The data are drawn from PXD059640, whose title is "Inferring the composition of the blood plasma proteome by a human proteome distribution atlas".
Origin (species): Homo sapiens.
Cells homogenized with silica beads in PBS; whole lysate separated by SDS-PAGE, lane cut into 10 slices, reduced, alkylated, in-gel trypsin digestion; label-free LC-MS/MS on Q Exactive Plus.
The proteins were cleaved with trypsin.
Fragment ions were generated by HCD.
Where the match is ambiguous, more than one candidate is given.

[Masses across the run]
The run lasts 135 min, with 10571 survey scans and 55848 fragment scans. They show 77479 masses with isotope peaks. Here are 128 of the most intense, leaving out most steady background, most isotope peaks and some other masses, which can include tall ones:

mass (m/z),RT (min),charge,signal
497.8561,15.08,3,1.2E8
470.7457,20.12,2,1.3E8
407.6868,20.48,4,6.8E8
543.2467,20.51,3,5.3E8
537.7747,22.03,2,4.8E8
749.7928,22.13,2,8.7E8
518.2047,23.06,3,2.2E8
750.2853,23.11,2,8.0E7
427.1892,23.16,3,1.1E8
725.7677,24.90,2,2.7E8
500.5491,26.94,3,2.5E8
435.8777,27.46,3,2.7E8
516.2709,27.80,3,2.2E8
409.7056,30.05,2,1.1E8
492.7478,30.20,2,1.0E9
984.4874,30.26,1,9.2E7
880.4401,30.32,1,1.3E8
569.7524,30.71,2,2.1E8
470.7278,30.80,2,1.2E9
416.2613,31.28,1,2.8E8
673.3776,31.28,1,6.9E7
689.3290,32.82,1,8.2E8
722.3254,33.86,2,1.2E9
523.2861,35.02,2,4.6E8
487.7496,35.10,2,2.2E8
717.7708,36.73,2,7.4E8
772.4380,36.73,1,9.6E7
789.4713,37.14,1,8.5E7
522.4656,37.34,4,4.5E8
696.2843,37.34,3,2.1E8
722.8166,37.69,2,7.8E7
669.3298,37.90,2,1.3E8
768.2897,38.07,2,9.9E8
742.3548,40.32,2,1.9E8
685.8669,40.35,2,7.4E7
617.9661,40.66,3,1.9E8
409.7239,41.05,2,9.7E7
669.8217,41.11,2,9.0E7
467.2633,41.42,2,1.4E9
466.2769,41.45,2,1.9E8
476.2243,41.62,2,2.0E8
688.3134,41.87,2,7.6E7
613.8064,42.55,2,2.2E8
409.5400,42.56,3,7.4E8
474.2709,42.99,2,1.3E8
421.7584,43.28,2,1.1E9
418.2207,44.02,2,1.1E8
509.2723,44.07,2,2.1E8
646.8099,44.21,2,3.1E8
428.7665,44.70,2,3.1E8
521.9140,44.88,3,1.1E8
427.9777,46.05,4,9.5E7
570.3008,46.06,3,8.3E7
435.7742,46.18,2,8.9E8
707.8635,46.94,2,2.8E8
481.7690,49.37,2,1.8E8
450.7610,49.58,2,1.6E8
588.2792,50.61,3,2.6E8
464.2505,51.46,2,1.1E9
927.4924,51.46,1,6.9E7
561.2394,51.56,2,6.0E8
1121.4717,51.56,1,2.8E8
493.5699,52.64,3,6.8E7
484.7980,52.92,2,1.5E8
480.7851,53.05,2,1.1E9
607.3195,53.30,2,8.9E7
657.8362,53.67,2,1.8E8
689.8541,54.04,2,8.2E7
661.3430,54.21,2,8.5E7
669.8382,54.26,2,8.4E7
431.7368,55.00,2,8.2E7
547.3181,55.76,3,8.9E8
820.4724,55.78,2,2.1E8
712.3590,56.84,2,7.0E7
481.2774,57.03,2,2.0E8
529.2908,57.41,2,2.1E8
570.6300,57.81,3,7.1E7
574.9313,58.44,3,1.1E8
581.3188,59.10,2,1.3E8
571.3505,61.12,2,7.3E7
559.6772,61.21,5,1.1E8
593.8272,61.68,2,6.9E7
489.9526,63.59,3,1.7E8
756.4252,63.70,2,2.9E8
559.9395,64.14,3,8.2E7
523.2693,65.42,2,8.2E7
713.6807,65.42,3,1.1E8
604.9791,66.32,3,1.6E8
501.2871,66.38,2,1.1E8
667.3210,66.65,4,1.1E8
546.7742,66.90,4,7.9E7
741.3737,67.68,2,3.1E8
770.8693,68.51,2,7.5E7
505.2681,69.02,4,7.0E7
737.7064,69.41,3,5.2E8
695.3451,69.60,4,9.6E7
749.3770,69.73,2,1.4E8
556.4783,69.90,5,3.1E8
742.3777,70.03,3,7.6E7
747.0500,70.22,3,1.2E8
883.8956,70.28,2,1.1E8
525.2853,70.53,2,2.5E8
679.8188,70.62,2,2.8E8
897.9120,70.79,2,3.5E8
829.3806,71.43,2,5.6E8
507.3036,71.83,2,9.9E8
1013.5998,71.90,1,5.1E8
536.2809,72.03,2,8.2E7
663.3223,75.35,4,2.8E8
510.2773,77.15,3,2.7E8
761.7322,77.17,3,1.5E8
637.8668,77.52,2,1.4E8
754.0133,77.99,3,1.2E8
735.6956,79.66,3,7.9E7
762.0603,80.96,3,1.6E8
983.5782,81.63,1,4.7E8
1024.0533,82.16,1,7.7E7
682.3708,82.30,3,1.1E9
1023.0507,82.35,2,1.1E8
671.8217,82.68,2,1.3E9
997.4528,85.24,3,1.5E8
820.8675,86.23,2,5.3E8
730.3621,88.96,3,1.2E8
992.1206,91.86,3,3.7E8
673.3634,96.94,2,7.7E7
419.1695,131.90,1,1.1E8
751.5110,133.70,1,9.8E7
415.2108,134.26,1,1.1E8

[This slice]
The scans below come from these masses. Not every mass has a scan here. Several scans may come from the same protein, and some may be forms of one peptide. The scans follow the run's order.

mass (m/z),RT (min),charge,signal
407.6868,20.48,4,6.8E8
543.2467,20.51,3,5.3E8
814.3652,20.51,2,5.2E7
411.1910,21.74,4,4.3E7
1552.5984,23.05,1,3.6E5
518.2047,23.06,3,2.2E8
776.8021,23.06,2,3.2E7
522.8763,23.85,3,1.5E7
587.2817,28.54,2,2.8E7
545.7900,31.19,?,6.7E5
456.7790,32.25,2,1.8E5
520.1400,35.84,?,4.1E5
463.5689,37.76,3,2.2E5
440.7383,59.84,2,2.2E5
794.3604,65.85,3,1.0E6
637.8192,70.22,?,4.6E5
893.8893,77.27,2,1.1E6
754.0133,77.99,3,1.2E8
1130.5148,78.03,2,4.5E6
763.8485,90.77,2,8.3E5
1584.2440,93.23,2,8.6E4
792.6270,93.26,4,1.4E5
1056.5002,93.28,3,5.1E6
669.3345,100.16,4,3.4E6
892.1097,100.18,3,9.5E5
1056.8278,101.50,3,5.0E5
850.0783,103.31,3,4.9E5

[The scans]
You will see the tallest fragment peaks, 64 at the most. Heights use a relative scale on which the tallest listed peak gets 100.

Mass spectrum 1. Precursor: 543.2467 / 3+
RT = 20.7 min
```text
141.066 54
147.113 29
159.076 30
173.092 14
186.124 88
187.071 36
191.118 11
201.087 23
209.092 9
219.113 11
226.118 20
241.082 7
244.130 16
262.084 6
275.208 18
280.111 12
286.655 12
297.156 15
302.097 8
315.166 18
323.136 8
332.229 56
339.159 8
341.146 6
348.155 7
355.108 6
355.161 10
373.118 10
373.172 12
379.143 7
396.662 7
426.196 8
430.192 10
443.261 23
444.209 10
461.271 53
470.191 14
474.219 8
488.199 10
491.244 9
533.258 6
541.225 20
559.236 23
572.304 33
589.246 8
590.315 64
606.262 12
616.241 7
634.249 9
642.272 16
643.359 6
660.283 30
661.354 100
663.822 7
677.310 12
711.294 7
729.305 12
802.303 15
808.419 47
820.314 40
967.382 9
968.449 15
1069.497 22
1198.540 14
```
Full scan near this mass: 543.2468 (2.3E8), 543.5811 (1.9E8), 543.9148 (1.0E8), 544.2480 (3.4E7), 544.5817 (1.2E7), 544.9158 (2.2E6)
Possible sequences:
- ADDKETC[Carbamidomethyl]FAEEGKK (confidence 99%)
Source protein: Albumin (ALB, P02768)
Assignments: y_6 = 661.354; int. GK = 186.124; y_5 = 590.315; y_3 = 332.229; y_4 = 461.271; y_7 = 808.419; b_7 = 820.314; b_2 = 187.071; y_5-H2O = 572.304; a_2 = 159.076; b_6 = 660.283; y_1 = 147.113; y_4-H2O = 443.261; int. AE = 201.087; b_5 = 559.236; y_9 = 1069.497; b_5-H2O = 541.225; y_2 = 275.208; int. EGK = 315.166; b_6-H2O = 642.272; int. DK = 244.130; int. EGK-H2O = 297.156; y_8 = 968.449; b_7-H2O = 802.303; y_10 = 1198.540; int. AE-CO = 173.092; int. DKE = 373.172; y_5-H2O^2 = 286.655; int. FA-CO = 191.118; int. FA = 219.113; b_4 = 430.192; int. DDKE = 488.199; int. DKE-H2O = 355.161; int. EEGK = 444.209; b_8 = 967.382; int. DKET = 474.219; b_3 = 302.097; y_11^2 = 663.822; int. FAE = 348.155; int. C[Carbamidomethyl]FA = 379.143; int. TC[Carbamidomethyl] = 262.084

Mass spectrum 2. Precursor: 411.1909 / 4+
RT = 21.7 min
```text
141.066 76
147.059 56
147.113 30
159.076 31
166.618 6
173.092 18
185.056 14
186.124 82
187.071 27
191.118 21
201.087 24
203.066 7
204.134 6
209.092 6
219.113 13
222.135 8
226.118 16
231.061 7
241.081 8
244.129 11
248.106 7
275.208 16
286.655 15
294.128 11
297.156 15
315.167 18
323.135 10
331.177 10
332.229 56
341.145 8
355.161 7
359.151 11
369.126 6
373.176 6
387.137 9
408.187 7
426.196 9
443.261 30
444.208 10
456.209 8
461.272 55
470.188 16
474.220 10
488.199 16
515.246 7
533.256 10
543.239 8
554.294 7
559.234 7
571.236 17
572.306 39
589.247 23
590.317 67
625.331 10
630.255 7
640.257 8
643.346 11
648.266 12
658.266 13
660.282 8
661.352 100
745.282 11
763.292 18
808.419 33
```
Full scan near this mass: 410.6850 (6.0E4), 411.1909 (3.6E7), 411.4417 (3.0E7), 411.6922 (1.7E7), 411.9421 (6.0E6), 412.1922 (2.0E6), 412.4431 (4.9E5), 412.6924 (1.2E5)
Possible sequences: unknown

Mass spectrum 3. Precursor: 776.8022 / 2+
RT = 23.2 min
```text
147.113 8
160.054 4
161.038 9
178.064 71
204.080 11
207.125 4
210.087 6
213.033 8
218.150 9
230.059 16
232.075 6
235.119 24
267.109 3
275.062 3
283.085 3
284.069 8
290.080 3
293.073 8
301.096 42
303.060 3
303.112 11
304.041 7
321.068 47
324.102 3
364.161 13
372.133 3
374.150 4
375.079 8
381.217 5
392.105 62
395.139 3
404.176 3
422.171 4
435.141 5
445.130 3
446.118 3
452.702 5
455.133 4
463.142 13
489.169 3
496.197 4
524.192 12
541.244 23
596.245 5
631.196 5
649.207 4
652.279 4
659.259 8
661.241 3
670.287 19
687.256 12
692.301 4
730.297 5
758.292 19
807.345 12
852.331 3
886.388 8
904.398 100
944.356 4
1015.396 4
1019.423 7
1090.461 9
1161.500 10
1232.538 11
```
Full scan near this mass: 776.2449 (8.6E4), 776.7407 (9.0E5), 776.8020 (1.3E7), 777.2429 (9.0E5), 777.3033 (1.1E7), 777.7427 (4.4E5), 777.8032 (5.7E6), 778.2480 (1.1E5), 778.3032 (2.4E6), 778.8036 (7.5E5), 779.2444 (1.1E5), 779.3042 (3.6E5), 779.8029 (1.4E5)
Possible sequences:
- C[Carbamidomethyl]C[Carbamidomethyl]AAADPHEC[Carbamidomethyl]YAK (confidence 99%)
Source protein: Albumin (ALB, P02768)
Assignments: y_7 = 904.398; b_3 = 392.105; b_2 = 321.068; int. PH = 235.119; y_4 = 541.244; int. PHEC[Carbamidomethyl]YA = 758.292; y_5 = 670.287; b_4 = 463.142; int. PHE = 364.161; y_6 = 807.345; int. PHEC[Carbamidomethyl] = 524.192; int. PHEC[Carbamidomethyl]Y = 687.256; int. C[Carbamidomethyl]AA = 303.112; int. C[Carbamidomethyl]A-CO = 204.080; y_11 = 1232.538; y_10 = 1161.500; y_9 = 1090.461; y_2 = 218.150; a_2 = 293.073; y_7-H2O = 886.388; y_1 = 147.113; y_8 = 1019.423; int. C[Carbamidomethyl]A = 232.075; y_7^2 = 452.702; y_3 = 381.217; b_6-H2O = 631.196; b_6 = 649.207; y_5-H2O = 652.279; int. PH-CO = 207.125; int. C[Carbamidomethyl]AAA = 374.150; b_2-H2O = 303.060; int. C[Carbamidomethyl]YA = 395.139; int. HE = 267.109; int. EC[Carbamidomethyl] = 290.080; b_4-H2O = 445.130; int. C[Carbamidomethyl]Y = 324.102; y_6^2 = 404.176

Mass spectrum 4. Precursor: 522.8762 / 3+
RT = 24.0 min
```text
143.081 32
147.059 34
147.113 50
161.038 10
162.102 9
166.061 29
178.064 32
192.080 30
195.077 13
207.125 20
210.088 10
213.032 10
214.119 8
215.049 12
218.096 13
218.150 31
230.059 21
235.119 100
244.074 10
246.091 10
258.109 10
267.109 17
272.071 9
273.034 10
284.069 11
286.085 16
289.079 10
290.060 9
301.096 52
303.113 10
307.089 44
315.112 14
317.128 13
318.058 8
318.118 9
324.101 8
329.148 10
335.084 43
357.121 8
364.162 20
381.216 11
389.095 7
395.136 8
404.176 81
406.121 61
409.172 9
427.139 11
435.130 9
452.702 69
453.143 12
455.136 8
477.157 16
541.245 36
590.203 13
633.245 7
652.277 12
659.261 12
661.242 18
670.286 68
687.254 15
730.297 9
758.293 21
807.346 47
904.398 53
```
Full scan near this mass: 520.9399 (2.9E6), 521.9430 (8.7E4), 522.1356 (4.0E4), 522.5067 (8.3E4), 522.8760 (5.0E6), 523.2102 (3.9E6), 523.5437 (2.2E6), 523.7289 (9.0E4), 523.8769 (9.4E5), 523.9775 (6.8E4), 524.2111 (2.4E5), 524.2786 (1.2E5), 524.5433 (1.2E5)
Relative to scan 3, this peptide measures about 14.02 Da heavier. Recurring here: that scan's y_2, y_3, y_4, y_5, y_6, y_6^2, y_7 and y_7^2. Shifted by that mass: scan 3's b_2 to 335.084, b_3 to 406.121, b_4 to 477.157.
Possible sequences:
- C[Carbamidomethyl]C[Propionamide]AAADPHEC[Carbamidomethyl]YAK (confidence 75%)
Source protein: Albumin (ALB, P02768), if the peptide is right
Assignments: int. PH = 235.119; y_6^2 = 404.176; y_7^2 = 452.702; y_5 = 670.286; b_3 = 406.121; y_7 = 904.398; y_1 = 147.113; y_6 = 807.346; a_2 = 307.089; b_2 = 335.084; y_4 = 541.245; int. AA = 143.081; y_2 = 218.150; int. PHEC[Carbamidomethyl]YA = 758.293; int. PHE = 364.162; int. PH-CO = 207.125; int. HE = 267.109; b_4 = 477.157; int. PHEC[Carbamidomethyl]Y = 687.254; int. HEC[Carbamidomethyl]Y = 590.203; int. C[Propionamide]A-CO = 218.096; int. C[Propionamide]AA = 317.128; y_5-H2O = 652.277; int. EC[Carbamidomethyl]Y = 453.143; y_3 = 381.216; int. HEC[Carbamidomethyl] = 427.139; int. AAD = 258.109; int. C[Propionamide]A = 246.091; int. AAAD = 329.148; int. EC[Carbamidomethyl]Y-H2O = 435.130; int. AAA = 214.119; int. C[Carbamidomethyl]Y = 324.101; int. C[Carbamidomethyl]YA = 395.136

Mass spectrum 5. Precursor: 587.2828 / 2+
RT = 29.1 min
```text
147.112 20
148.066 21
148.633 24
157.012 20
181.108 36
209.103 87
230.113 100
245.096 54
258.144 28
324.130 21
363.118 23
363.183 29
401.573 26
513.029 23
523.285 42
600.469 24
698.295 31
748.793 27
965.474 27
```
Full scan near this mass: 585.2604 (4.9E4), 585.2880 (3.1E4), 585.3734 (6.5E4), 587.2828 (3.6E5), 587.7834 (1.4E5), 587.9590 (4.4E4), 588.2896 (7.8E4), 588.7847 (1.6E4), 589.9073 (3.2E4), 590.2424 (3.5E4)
Possible sequences:
- HADIC[Carbamidomethyl]TLSEK (confidence 99%)
Source protein: Albumin (ALB, P02768)
Assignments: b_2 = 209.103; a_2 = 181.108; b_6 = 698.295; y_3 = 363.183; y_2-H2O = 258.144; y_8 = 965.474; b_3 = 324.130; y_1 = 147.112

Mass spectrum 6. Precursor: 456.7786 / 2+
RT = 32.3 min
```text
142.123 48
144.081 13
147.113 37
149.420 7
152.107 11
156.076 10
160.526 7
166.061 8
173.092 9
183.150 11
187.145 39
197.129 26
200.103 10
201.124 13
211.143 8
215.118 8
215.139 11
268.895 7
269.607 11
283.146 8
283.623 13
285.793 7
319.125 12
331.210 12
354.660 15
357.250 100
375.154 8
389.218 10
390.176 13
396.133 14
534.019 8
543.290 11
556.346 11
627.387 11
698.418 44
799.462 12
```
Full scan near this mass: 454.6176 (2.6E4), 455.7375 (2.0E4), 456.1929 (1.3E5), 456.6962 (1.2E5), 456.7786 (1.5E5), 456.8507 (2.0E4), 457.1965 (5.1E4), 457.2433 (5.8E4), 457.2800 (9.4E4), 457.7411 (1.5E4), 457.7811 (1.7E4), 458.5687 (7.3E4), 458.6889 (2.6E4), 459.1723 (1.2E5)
Possible sequences:
- LTAAAQPLK (confidence 99%)
Source protein: Triokinase/FMN cyclase (TKFC, Q3LXA3)
Assignments: y_3 = 357.250; y_7 = 698.418; a_2 = 187.145; y_1 = 147.113; b_2-H2O = 197.129; y_8 = 799.462; y_6 = 627.387; y_5 = 556.346; int. PL-CO = 183.150; b_2 = 215.139; int. AQ = 200.103; int. TA = 173.092; int. PL = 211.143

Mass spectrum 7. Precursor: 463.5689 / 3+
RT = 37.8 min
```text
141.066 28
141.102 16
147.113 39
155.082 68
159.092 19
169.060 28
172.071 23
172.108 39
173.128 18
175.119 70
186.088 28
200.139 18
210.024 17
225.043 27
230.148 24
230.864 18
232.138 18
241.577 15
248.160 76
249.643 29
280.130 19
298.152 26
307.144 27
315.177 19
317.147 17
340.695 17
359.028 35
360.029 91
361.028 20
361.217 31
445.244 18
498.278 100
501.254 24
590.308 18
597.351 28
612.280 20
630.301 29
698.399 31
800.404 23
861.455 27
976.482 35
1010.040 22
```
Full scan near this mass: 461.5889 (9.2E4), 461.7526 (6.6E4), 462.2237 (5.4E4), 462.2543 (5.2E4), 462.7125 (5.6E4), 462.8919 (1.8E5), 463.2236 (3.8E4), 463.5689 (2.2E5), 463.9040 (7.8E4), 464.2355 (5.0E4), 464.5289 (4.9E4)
Possible sequences:
- ANNIDYTVHSVR (confidence 99%)
Source protein: Tripeptidyl-peptidase 2 (TPP2, P29144)
Assignments: y_4 = 498.278; y_1 = 175.119; y_3-H2O^2 = 172.108; y_8 = 976.482; y_6 = 698.399; y_3 = 361.217; y_4^2 = 249.643; b_2-NH3 = 169.060; y_5 = 597.351; b_2 = 186.088; y_7 = 861.455; y_6-H2O^2 = 340.695

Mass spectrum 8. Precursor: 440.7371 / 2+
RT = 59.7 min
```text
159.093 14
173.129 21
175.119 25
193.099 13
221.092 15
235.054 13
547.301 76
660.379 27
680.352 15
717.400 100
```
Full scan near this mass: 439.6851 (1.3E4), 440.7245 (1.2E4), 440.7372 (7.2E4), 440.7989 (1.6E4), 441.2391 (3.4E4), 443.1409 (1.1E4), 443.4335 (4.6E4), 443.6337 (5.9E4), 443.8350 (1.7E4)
Possible sequences:
- YGPFQIR (confidence 95%)
Source protein: Tyrosine-protein phosphatase non-receptor type 7 (PTPN7, P35236)
Assignments: y_6 = 717.400; y_5 = 660.379; y_1 = 175.119; b_2 = 221.092; a_2 = 193.099

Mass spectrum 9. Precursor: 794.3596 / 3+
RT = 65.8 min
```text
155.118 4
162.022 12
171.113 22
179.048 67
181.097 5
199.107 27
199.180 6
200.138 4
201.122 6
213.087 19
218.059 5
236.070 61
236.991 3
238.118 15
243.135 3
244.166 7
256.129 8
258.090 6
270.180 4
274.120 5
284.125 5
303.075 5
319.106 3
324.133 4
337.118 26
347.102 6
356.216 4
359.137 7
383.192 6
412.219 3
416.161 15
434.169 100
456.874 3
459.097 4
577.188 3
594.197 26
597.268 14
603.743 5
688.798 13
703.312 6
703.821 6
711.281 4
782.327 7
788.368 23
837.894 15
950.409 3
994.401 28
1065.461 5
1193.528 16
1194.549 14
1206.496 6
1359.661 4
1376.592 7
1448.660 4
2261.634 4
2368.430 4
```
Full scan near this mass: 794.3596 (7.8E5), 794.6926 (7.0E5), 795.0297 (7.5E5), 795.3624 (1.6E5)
Possible sequences:
- KAPDAGGC[Carbamidomethyl]LHADPDLGVLC[Carbamidomethyl]PTGC[Carbamidomethyl] (confidence 99%)
Source protein: Fibrinogen beta chain (FGB, P02675)
Assignments: y_4 = 434.169; y_1 = 179.048; y_2 = 236.070; int. PT = 199.107; y_5 = 594.197; y_3 = 337.118; b_16^2 = 788.368; int. LG = 171.113; int. PD = 213.087; b_12 = 1193.528; y_4-H2O = 416.161; b_17^2 = 837.894; int. PTG-H2O = 238.118; b_12^2 = 597.268; int. PTG = 256.129; int. C[Carbamidomethyl]PT = 359.137; int. PDLG = 383.192; int. C[Carbamidomethyl]P = 258.090; b_14^2 = 703.312; y_2-H2O = 218.059; int. C[Carbamidomethyl]L = 274.120; int. APD = 284.125; int. PT-H2O = 181.097; int. LGV = 270.180; b_2 = 200.138; y_3-H2O = 319.106; b_4 = 412.219

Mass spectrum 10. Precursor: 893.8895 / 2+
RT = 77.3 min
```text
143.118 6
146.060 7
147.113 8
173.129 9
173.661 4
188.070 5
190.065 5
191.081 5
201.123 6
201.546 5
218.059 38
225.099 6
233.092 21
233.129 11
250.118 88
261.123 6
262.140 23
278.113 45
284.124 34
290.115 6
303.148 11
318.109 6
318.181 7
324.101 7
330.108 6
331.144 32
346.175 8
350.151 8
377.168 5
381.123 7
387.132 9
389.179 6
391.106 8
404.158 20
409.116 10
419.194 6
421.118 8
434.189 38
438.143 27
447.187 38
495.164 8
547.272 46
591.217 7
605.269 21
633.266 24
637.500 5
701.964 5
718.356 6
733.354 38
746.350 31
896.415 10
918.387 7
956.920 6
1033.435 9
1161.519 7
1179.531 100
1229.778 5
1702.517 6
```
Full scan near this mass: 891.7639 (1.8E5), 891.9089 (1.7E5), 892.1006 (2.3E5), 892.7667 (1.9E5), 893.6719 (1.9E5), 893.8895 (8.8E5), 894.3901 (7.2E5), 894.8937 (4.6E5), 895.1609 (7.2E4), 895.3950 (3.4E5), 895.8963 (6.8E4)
Possible sequences:
- NYC[Carbamidomethyl]GLPGEYWLGN[Deamidated]DK (confidence 99%)
Source protein: Fibrinogen beta chain (FGB, P02675)
Assignments: y_10 = 1179.531; a_2 = 250.118; y_5 = 547.272; b_2 = 278.113; int. C[Carbamidomethyl]G = 218.059; y_6 = 733.354; int. PGEY = 447.187; y_4 = 434.189; int. PGE = 284.124; int. C[Carbamidomethyl]GL = 331.144; int. PGEYWL = 746.350; b_3 = 438.143; int. PGEYW = 633.266; y_2 = 262.140; y_7 = 896.415; int. YW = 350.151; y_1 = 147.113; b_4 = 495.164; b_3-NH3 = 421.118; int. YC[Carbamidomethyl] = 324.101; y_10-H2O = 1161.519; b_5-NH3 = 591.217; int. YC[Carbamidomethyl]G = 381.123; y_3 = 377.168; int. C[Carbamidomethyl]G-CO = 190.065

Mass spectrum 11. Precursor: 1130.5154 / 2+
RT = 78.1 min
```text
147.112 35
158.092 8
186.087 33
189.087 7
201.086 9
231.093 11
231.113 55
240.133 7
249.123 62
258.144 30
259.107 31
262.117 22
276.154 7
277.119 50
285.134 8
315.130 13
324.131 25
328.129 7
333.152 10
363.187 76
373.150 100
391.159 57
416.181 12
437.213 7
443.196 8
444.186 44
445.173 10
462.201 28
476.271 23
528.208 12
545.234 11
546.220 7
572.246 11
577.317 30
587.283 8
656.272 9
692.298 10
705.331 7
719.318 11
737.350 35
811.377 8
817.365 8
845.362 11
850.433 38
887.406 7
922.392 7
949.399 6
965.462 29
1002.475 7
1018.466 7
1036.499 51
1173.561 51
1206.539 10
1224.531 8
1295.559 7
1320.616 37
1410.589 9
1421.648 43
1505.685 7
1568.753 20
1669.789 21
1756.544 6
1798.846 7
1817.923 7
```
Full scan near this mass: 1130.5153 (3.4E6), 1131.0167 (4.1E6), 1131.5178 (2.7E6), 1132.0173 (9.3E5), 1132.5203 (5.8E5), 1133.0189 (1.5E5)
Against scan 5, this peptide measures about 1086.47 Da heavier. The peaks in common include that scan's y_1, y_3 and y_8. Moved by the same mass: that scan's b_2 to 1295.559 (b_11 here), b_3 to 1410.589 (b_12 here).
Possible sequences:
- EFNAETFTFHADIC[Carbamidomethyl]TLSEK (confidence 99%)
Source protein: Albumin (ALB, P02768)
Assignments: b_3-H2O = 373.150; y_3 = 363.187; a_2 = 249.123; b_3 = 391.159; y_9 = 1036.499; y_10 = 1173.561; b_2 = 277.119; b_4-H2O = 444.186; y_12 = 1421.648; y_7 = 850.433; y_11 = 1320.616; y_1 = 147.112; y_6 = 737.350; int. NA = 186.087; b_2-H2O = 259.107; y_5 = 577.317; y_2-H2O = 258.144; y_8 = 965.462; b_4 = 462.201; int. HAD = 324.131; y_4 = 476.271; int. FN = 262.117; y_14 = 1669.789; y_13 = 1568.753; int. NAE = 315.130; b_10-H2O = 1206.539; b_4-NH3 = 445.173; b_6 = 692.298; b_12 = 1410.589; int. AE = 201.086; b_10 = 1224.531; int. NA-CO = 158.092; y_10^2 = 587.283; int. FH = 285.134; b_8-H2O = 922.392; b_13-H2O = 1505.685; int. HADI = 437.213; y_2 = 276.154; y_15 = 1798.846; b_11 = 1295.559

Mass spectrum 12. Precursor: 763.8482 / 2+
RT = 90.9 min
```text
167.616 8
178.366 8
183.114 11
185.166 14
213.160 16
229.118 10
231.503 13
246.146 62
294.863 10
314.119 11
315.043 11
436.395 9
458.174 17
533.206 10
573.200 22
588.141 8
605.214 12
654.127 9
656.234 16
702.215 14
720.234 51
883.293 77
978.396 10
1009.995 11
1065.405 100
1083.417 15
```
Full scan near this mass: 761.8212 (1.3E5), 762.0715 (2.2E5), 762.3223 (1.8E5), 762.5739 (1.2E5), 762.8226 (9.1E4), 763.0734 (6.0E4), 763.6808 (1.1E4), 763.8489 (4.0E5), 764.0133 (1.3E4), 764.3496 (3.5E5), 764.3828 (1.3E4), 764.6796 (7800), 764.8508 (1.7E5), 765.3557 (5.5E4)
Possible sequences:
- M[Oxidation]PC[Carbamidomethyl]AEDYLSVVLN (confidence 85%)
Source protein: Albumin (ALB, P02768)
Assignments: b_9-H2O = 1065.405; b_7 = 883.293; y_2 = 246.146; b_6 = 720.234; int. PC[Carbamidomethyl]AED = 573.200; int. PC[Carbamidomethyl]AE = 458.174; int. VL = 213.160; b_6-CH4SO = 656.234; b_9 = 1083.417; int. VL-CO = 185.166; b_5 = 605.214; y_2-NH3 = 229.118

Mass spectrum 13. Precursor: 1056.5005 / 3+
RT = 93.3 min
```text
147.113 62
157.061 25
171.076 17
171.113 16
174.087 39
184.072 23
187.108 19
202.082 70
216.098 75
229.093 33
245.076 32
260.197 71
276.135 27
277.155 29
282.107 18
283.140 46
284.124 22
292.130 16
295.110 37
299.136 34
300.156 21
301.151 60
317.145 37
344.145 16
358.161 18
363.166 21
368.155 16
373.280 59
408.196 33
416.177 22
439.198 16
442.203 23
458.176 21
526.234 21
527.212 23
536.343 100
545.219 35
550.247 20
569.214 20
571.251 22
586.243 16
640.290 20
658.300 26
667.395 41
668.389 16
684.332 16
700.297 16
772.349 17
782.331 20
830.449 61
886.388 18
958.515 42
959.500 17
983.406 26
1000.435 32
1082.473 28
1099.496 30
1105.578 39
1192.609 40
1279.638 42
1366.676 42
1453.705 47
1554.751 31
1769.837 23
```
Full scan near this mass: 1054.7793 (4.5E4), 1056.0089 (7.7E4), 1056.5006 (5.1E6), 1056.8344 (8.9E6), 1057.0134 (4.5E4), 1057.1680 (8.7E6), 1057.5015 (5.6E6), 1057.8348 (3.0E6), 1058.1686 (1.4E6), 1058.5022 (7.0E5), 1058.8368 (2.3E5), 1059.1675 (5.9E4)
Possible sequences:
- NSVDELNNNVEAVSQTSSSSFQYMYLLK (confidence 99%)
Source protein: Fibrinogen beta chain (FGB, P02675)
Assignments: y_4 = 536.343; int. SQ = 216.098; y_2 = 260.197; b_2 = 202.082; y_1 = 147.113; y_6 = 830.449; b_3 = 301.151; y_3 = 373.280; y_12 = 1453.705; b_3-H2O = 283.140; y_11 = 1366.676; y_10 = 1279.638; y_7 = 958.515; y_9 = 1192.609; a_2 = 174.087; y_8 = 1105.578; int. SQT = 317.145; int. YM = 295.110; b_5 = 545.219; int. SQT-H2O = 299.136; int. NN = 229.093; int. MYL = 408.196; int. DE = 245.076; b_9 = 1000.435; y_13 = 1554.751; b_10 = 1099.496; int. YL = 277.155; b_10-NH3 = 1082.473; int. FQ = 276.135; b_6 = 658.300; b_9-NH3 = 983.406; b_5-H2O = 527.212; b_2-H2O = 184.072; int. NNNV = 442.203; y_15 = 1769.837; b_3-NH3 = 284.124; b_4 = 416.177; int. SFQ = 363.166; int. YMY = 458.176; int. VEA = 300.156; b_6-H2O = 640.290; int. SV = 187.108; b_8 = 886.388; int. DEL = 358.161; b_7 = 772.349; int. AV = 171.113; int. VDE = 344.145; int. QY = 292.130; int. FQY = 439.198

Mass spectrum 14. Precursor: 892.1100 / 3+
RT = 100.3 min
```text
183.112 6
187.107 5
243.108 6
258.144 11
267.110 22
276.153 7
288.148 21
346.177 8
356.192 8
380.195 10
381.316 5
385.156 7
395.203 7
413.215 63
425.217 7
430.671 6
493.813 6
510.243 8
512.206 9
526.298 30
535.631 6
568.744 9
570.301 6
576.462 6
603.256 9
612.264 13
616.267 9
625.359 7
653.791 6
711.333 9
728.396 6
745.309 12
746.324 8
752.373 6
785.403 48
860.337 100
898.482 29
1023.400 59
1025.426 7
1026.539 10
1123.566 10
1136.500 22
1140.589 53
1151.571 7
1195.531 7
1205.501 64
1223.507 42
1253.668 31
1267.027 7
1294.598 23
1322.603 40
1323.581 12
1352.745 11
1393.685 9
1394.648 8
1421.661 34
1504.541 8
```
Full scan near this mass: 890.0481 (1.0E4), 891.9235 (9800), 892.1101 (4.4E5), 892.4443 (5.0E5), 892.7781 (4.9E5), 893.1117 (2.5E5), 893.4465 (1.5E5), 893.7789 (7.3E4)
Possible sequences:
- RMPC[Carbamidomethyl]AEDYLSVVLNQLC[Carbamidomethyl]VLHEK (confidence 99%)
Source protein: Albumin (ALB, P02768)
Assignments: b_7 = 860.337; b_10-H2O = 1205.501; y_3 = 413.215; b_8 = 1023.400; y_9 = 1140.589; y_6 = 785.403; b_10 = 1223.507; b_11 = 1322.603; b_12 = 1421.661; y_10 = 1253.668; y_4 = 526.298; y_7 = 898.482; a_11 = 1294.598; b_9 = 1136.500; int. HE = 267.110; b_2 = 288.148; b_10^2 = 612.264; b_6 = 745.309; y_2-H2O = 258.144; y_11 = 1352.745; y_8 = 1026.539; int. LHE = 380.195; y_9-NH3 = 1123.566; b_12^2 = 711.333; b_9^2 = 568.744; b_8^2 = 512.206; b_5 = 616.267; b_10-H2O^2 = 603.256; int. LNQ = 356.192; y_3-H2O = 395.203; a_10 = 1195.531; y_2 = 276.153; y_5 = 625.359; int. NQ = 243.108; b_7^2 = 430.671; int. SV = 187.107

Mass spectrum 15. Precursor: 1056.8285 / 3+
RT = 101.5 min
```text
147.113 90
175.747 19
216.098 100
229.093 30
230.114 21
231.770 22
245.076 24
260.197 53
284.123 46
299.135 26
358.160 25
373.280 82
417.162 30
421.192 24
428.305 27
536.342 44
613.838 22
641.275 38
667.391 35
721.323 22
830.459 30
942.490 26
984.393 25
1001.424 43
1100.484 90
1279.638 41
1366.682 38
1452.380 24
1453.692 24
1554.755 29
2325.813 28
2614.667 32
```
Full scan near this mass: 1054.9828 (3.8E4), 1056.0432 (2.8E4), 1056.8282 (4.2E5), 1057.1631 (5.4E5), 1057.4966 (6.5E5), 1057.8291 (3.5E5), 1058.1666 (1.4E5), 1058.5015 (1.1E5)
Compared with scan 13, the neutral mass is about 0.98 Da heavier. The peaks in common include that scan's y_2, y_3, y_4, y_6, y_10, y_11, y_12 and y_13. Shifted by that mass: that scan's b_4 to 417.162, b_9 to 1001.424, b_10 to 1100.484.
Possible sequences:
- N[Deamidated]SVDELNNNVEAVSQTSSSSFQYMYLLK (confidence 85%)
Source protein: Fibrinogen beta chain (FGB, P02675)
Assignments: int. SQ = 216.098; b_10 = 1100.484; y_1 = 147.113; y_3 = 373.280; y_2 = 260.197; b_3-H2O = 284.123; y_4 = 536.342; b_9 = 1001.424; y_10 = 1279.638; b_6-H2O = 641.275; y_11 = 1366.682; y_5 = 667.391; int. NN = 229.093; y_6 = 830.459; b_4 = 417.162; y_13 = 1554.755; int. DEL = 358.160; b_9-NH3 = 984.393; y_12 = 1453.692; int. DE = 245.076; int. QT = 230.114

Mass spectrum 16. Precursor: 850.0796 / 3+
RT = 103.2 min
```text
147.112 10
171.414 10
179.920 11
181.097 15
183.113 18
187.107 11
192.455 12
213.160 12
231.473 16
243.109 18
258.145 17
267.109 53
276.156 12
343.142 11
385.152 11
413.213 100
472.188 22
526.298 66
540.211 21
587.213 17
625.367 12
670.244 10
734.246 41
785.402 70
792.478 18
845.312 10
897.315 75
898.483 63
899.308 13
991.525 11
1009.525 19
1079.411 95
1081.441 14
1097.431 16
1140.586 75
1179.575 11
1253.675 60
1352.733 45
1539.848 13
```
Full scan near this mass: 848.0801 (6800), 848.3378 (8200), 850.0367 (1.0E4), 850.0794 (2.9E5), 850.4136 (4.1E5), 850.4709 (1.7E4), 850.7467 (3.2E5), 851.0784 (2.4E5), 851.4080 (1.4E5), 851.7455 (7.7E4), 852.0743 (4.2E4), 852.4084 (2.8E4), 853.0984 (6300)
Against scan 14, this peptide measures about 126.09 Da lighter. The peaks in common include scan 14's y_3, y_4, y_5, y_6, y_7, y_9, y_10 and y_11. Moved by the same mass: scan 14's b_7 to 734.246 (b_6 here), b_8 to 897.315 (b_7 here), b_10 to 1097.431 (b_9 here).
Possible sequences:
- M[Oxidation]PC[Carbamidomethyl]AED[Methyl]YLSVVLNQLC[Carbamidomethyl]VLHEK (confidence 55%)
- M[Oxidation]PC[Carbamidomethyl]AE[Methyl]DYLSVVLNQLC[Carbamidomethyl]VLHEK (confidence 30%)
Positional isomers that this scan does not fully resolve.
Source protein: Albumin (ALB, P02768)
Assignments (top candidate): y_3 = 413.213; b_9-H2O = 1079.411; y_9 = 1140.586; b_7 = 897.315; y_6 = 785.402; y_4 = 526.298; y_7 = 898.483; y_10 = 1253.675; int. HE = 267.109; y_11 = 1352.733; b_6 = 734.246; y_8-NH3 = 1009.525; int. NQ = 243.109; y_2-H2O = 258.145; int. PC[Carbamidomethyl]AED[Methyl] = 587.213; b_9 = 1097.431; b_2-CH4SO = 181.097; y_2 = 276.156; int. VL = 213.160; y_5 = 625.367; int. SV = 187.107; y_1 = 147.112

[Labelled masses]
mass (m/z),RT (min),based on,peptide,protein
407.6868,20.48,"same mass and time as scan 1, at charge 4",ADDKETC[Carbamidomethyl]FAEEGKK,ALB
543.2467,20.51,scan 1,ADDKETC[Carbamidomethyl]FAEEGKK,ALB
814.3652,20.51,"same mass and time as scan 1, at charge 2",ADDKETC[Carbamidomethyl]FAEEGKK,ALB
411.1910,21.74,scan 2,unassigned,-
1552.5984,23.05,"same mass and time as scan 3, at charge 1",C[Carbamidomethyl]C[Carbamidomethyl]AAADPHEC[Carbamidomethyl]YAK,ALB
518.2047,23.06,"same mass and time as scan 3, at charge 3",C[Carbamidomethyl]C[Carbamidomethyl]AAADPHEC[Carbamidomethyl]YAK,ALB
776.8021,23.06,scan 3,C[Carbamidomethyl]C[Carbamidomethyl]AAADPHEC[Carbamidomethyl]YAK,ALB
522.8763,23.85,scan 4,C[Carbamidomethyl]C[Propionamide]AAADPHEC[Carbamidomethyl]YAK (uncertain),"ALB, if the peptide is right"
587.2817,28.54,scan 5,HADIC[Carbamidomethyl]TLSEK,ALB
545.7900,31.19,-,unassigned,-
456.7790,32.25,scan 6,LTAAAQPLK,TKFC
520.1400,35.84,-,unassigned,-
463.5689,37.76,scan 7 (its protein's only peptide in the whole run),ANNIDYTVHSVR,TPP2 (rests on one peptide)
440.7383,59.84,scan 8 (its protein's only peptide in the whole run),YGPFQIR,PTPN7 (rests on one peptide)
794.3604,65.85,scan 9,KAPDAGGC[Carbamidomethyl]LHADPDLGVLC[Carbamidomethyl]PTGC[Carbamidomethyl],FGB
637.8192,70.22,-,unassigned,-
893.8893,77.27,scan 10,NYC[Carbamidomethyl]GLPGEYWLGN[Deamidated]DK,FGB
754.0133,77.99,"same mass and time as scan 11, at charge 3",EFNAETFTFHADIC[Carbamidomethyl]TLSEK,ALB
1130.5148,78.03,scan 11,EFNAETFTFHADIC[Carbamidomethyl]TLSEK,ALB
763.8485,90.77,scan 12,M[Oxidation]PC[Carbamidomethyl]AEDYLSVVLN,ALB
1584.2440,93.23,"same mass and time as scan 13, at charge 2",NSVDELNNNVEAVSQTSSSSFQYMYLLK,FGB
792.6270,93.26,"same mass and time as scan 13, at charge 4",NSVDELNNNVEAVSQTSSSSFQYMYLLK,FGB
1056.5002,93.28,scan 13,NSVDELNNNVEAVSQTSSSSFQYMYLLK,FGB
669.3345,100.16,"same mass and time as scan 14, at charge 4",RMPC[Carbamidomethyl]AEDYLSVVLNQLC[Carbamidomethyl]VLHEK,ALB
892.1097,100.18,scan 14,RMPC[Carbamidomethyl]AEDYLSVVLNQLC[Carbamidomethyl]VLHEK,ALB
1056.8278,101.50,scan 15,N[Deamidated]SVDELNNNVEAVSQTSSSSFQYMYLLK,FGB
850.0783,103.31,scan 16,M[Oxidation]PC[Carbamidomethyl]AED[Methyl]YLSVVLNQLC[Carbamidomethyl]VLHEK (site uncertain),ALB

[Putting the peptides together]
- Scans 1, 3, 5, 11, 12, 14 and 16: 7 peptides of Albumin (ALB, P02768). These scans cover residues 384-396, 469-490, 525-543 and 585-598 of its 609 residues. Scan 4 may belong here too.
- Scans 9, 10, 13 and 15: 3 peptides of Fibrinogen beta chain (FGB, P02675). These scans cover residues 88-110, 125-152 and 314-328 of its 491 residues.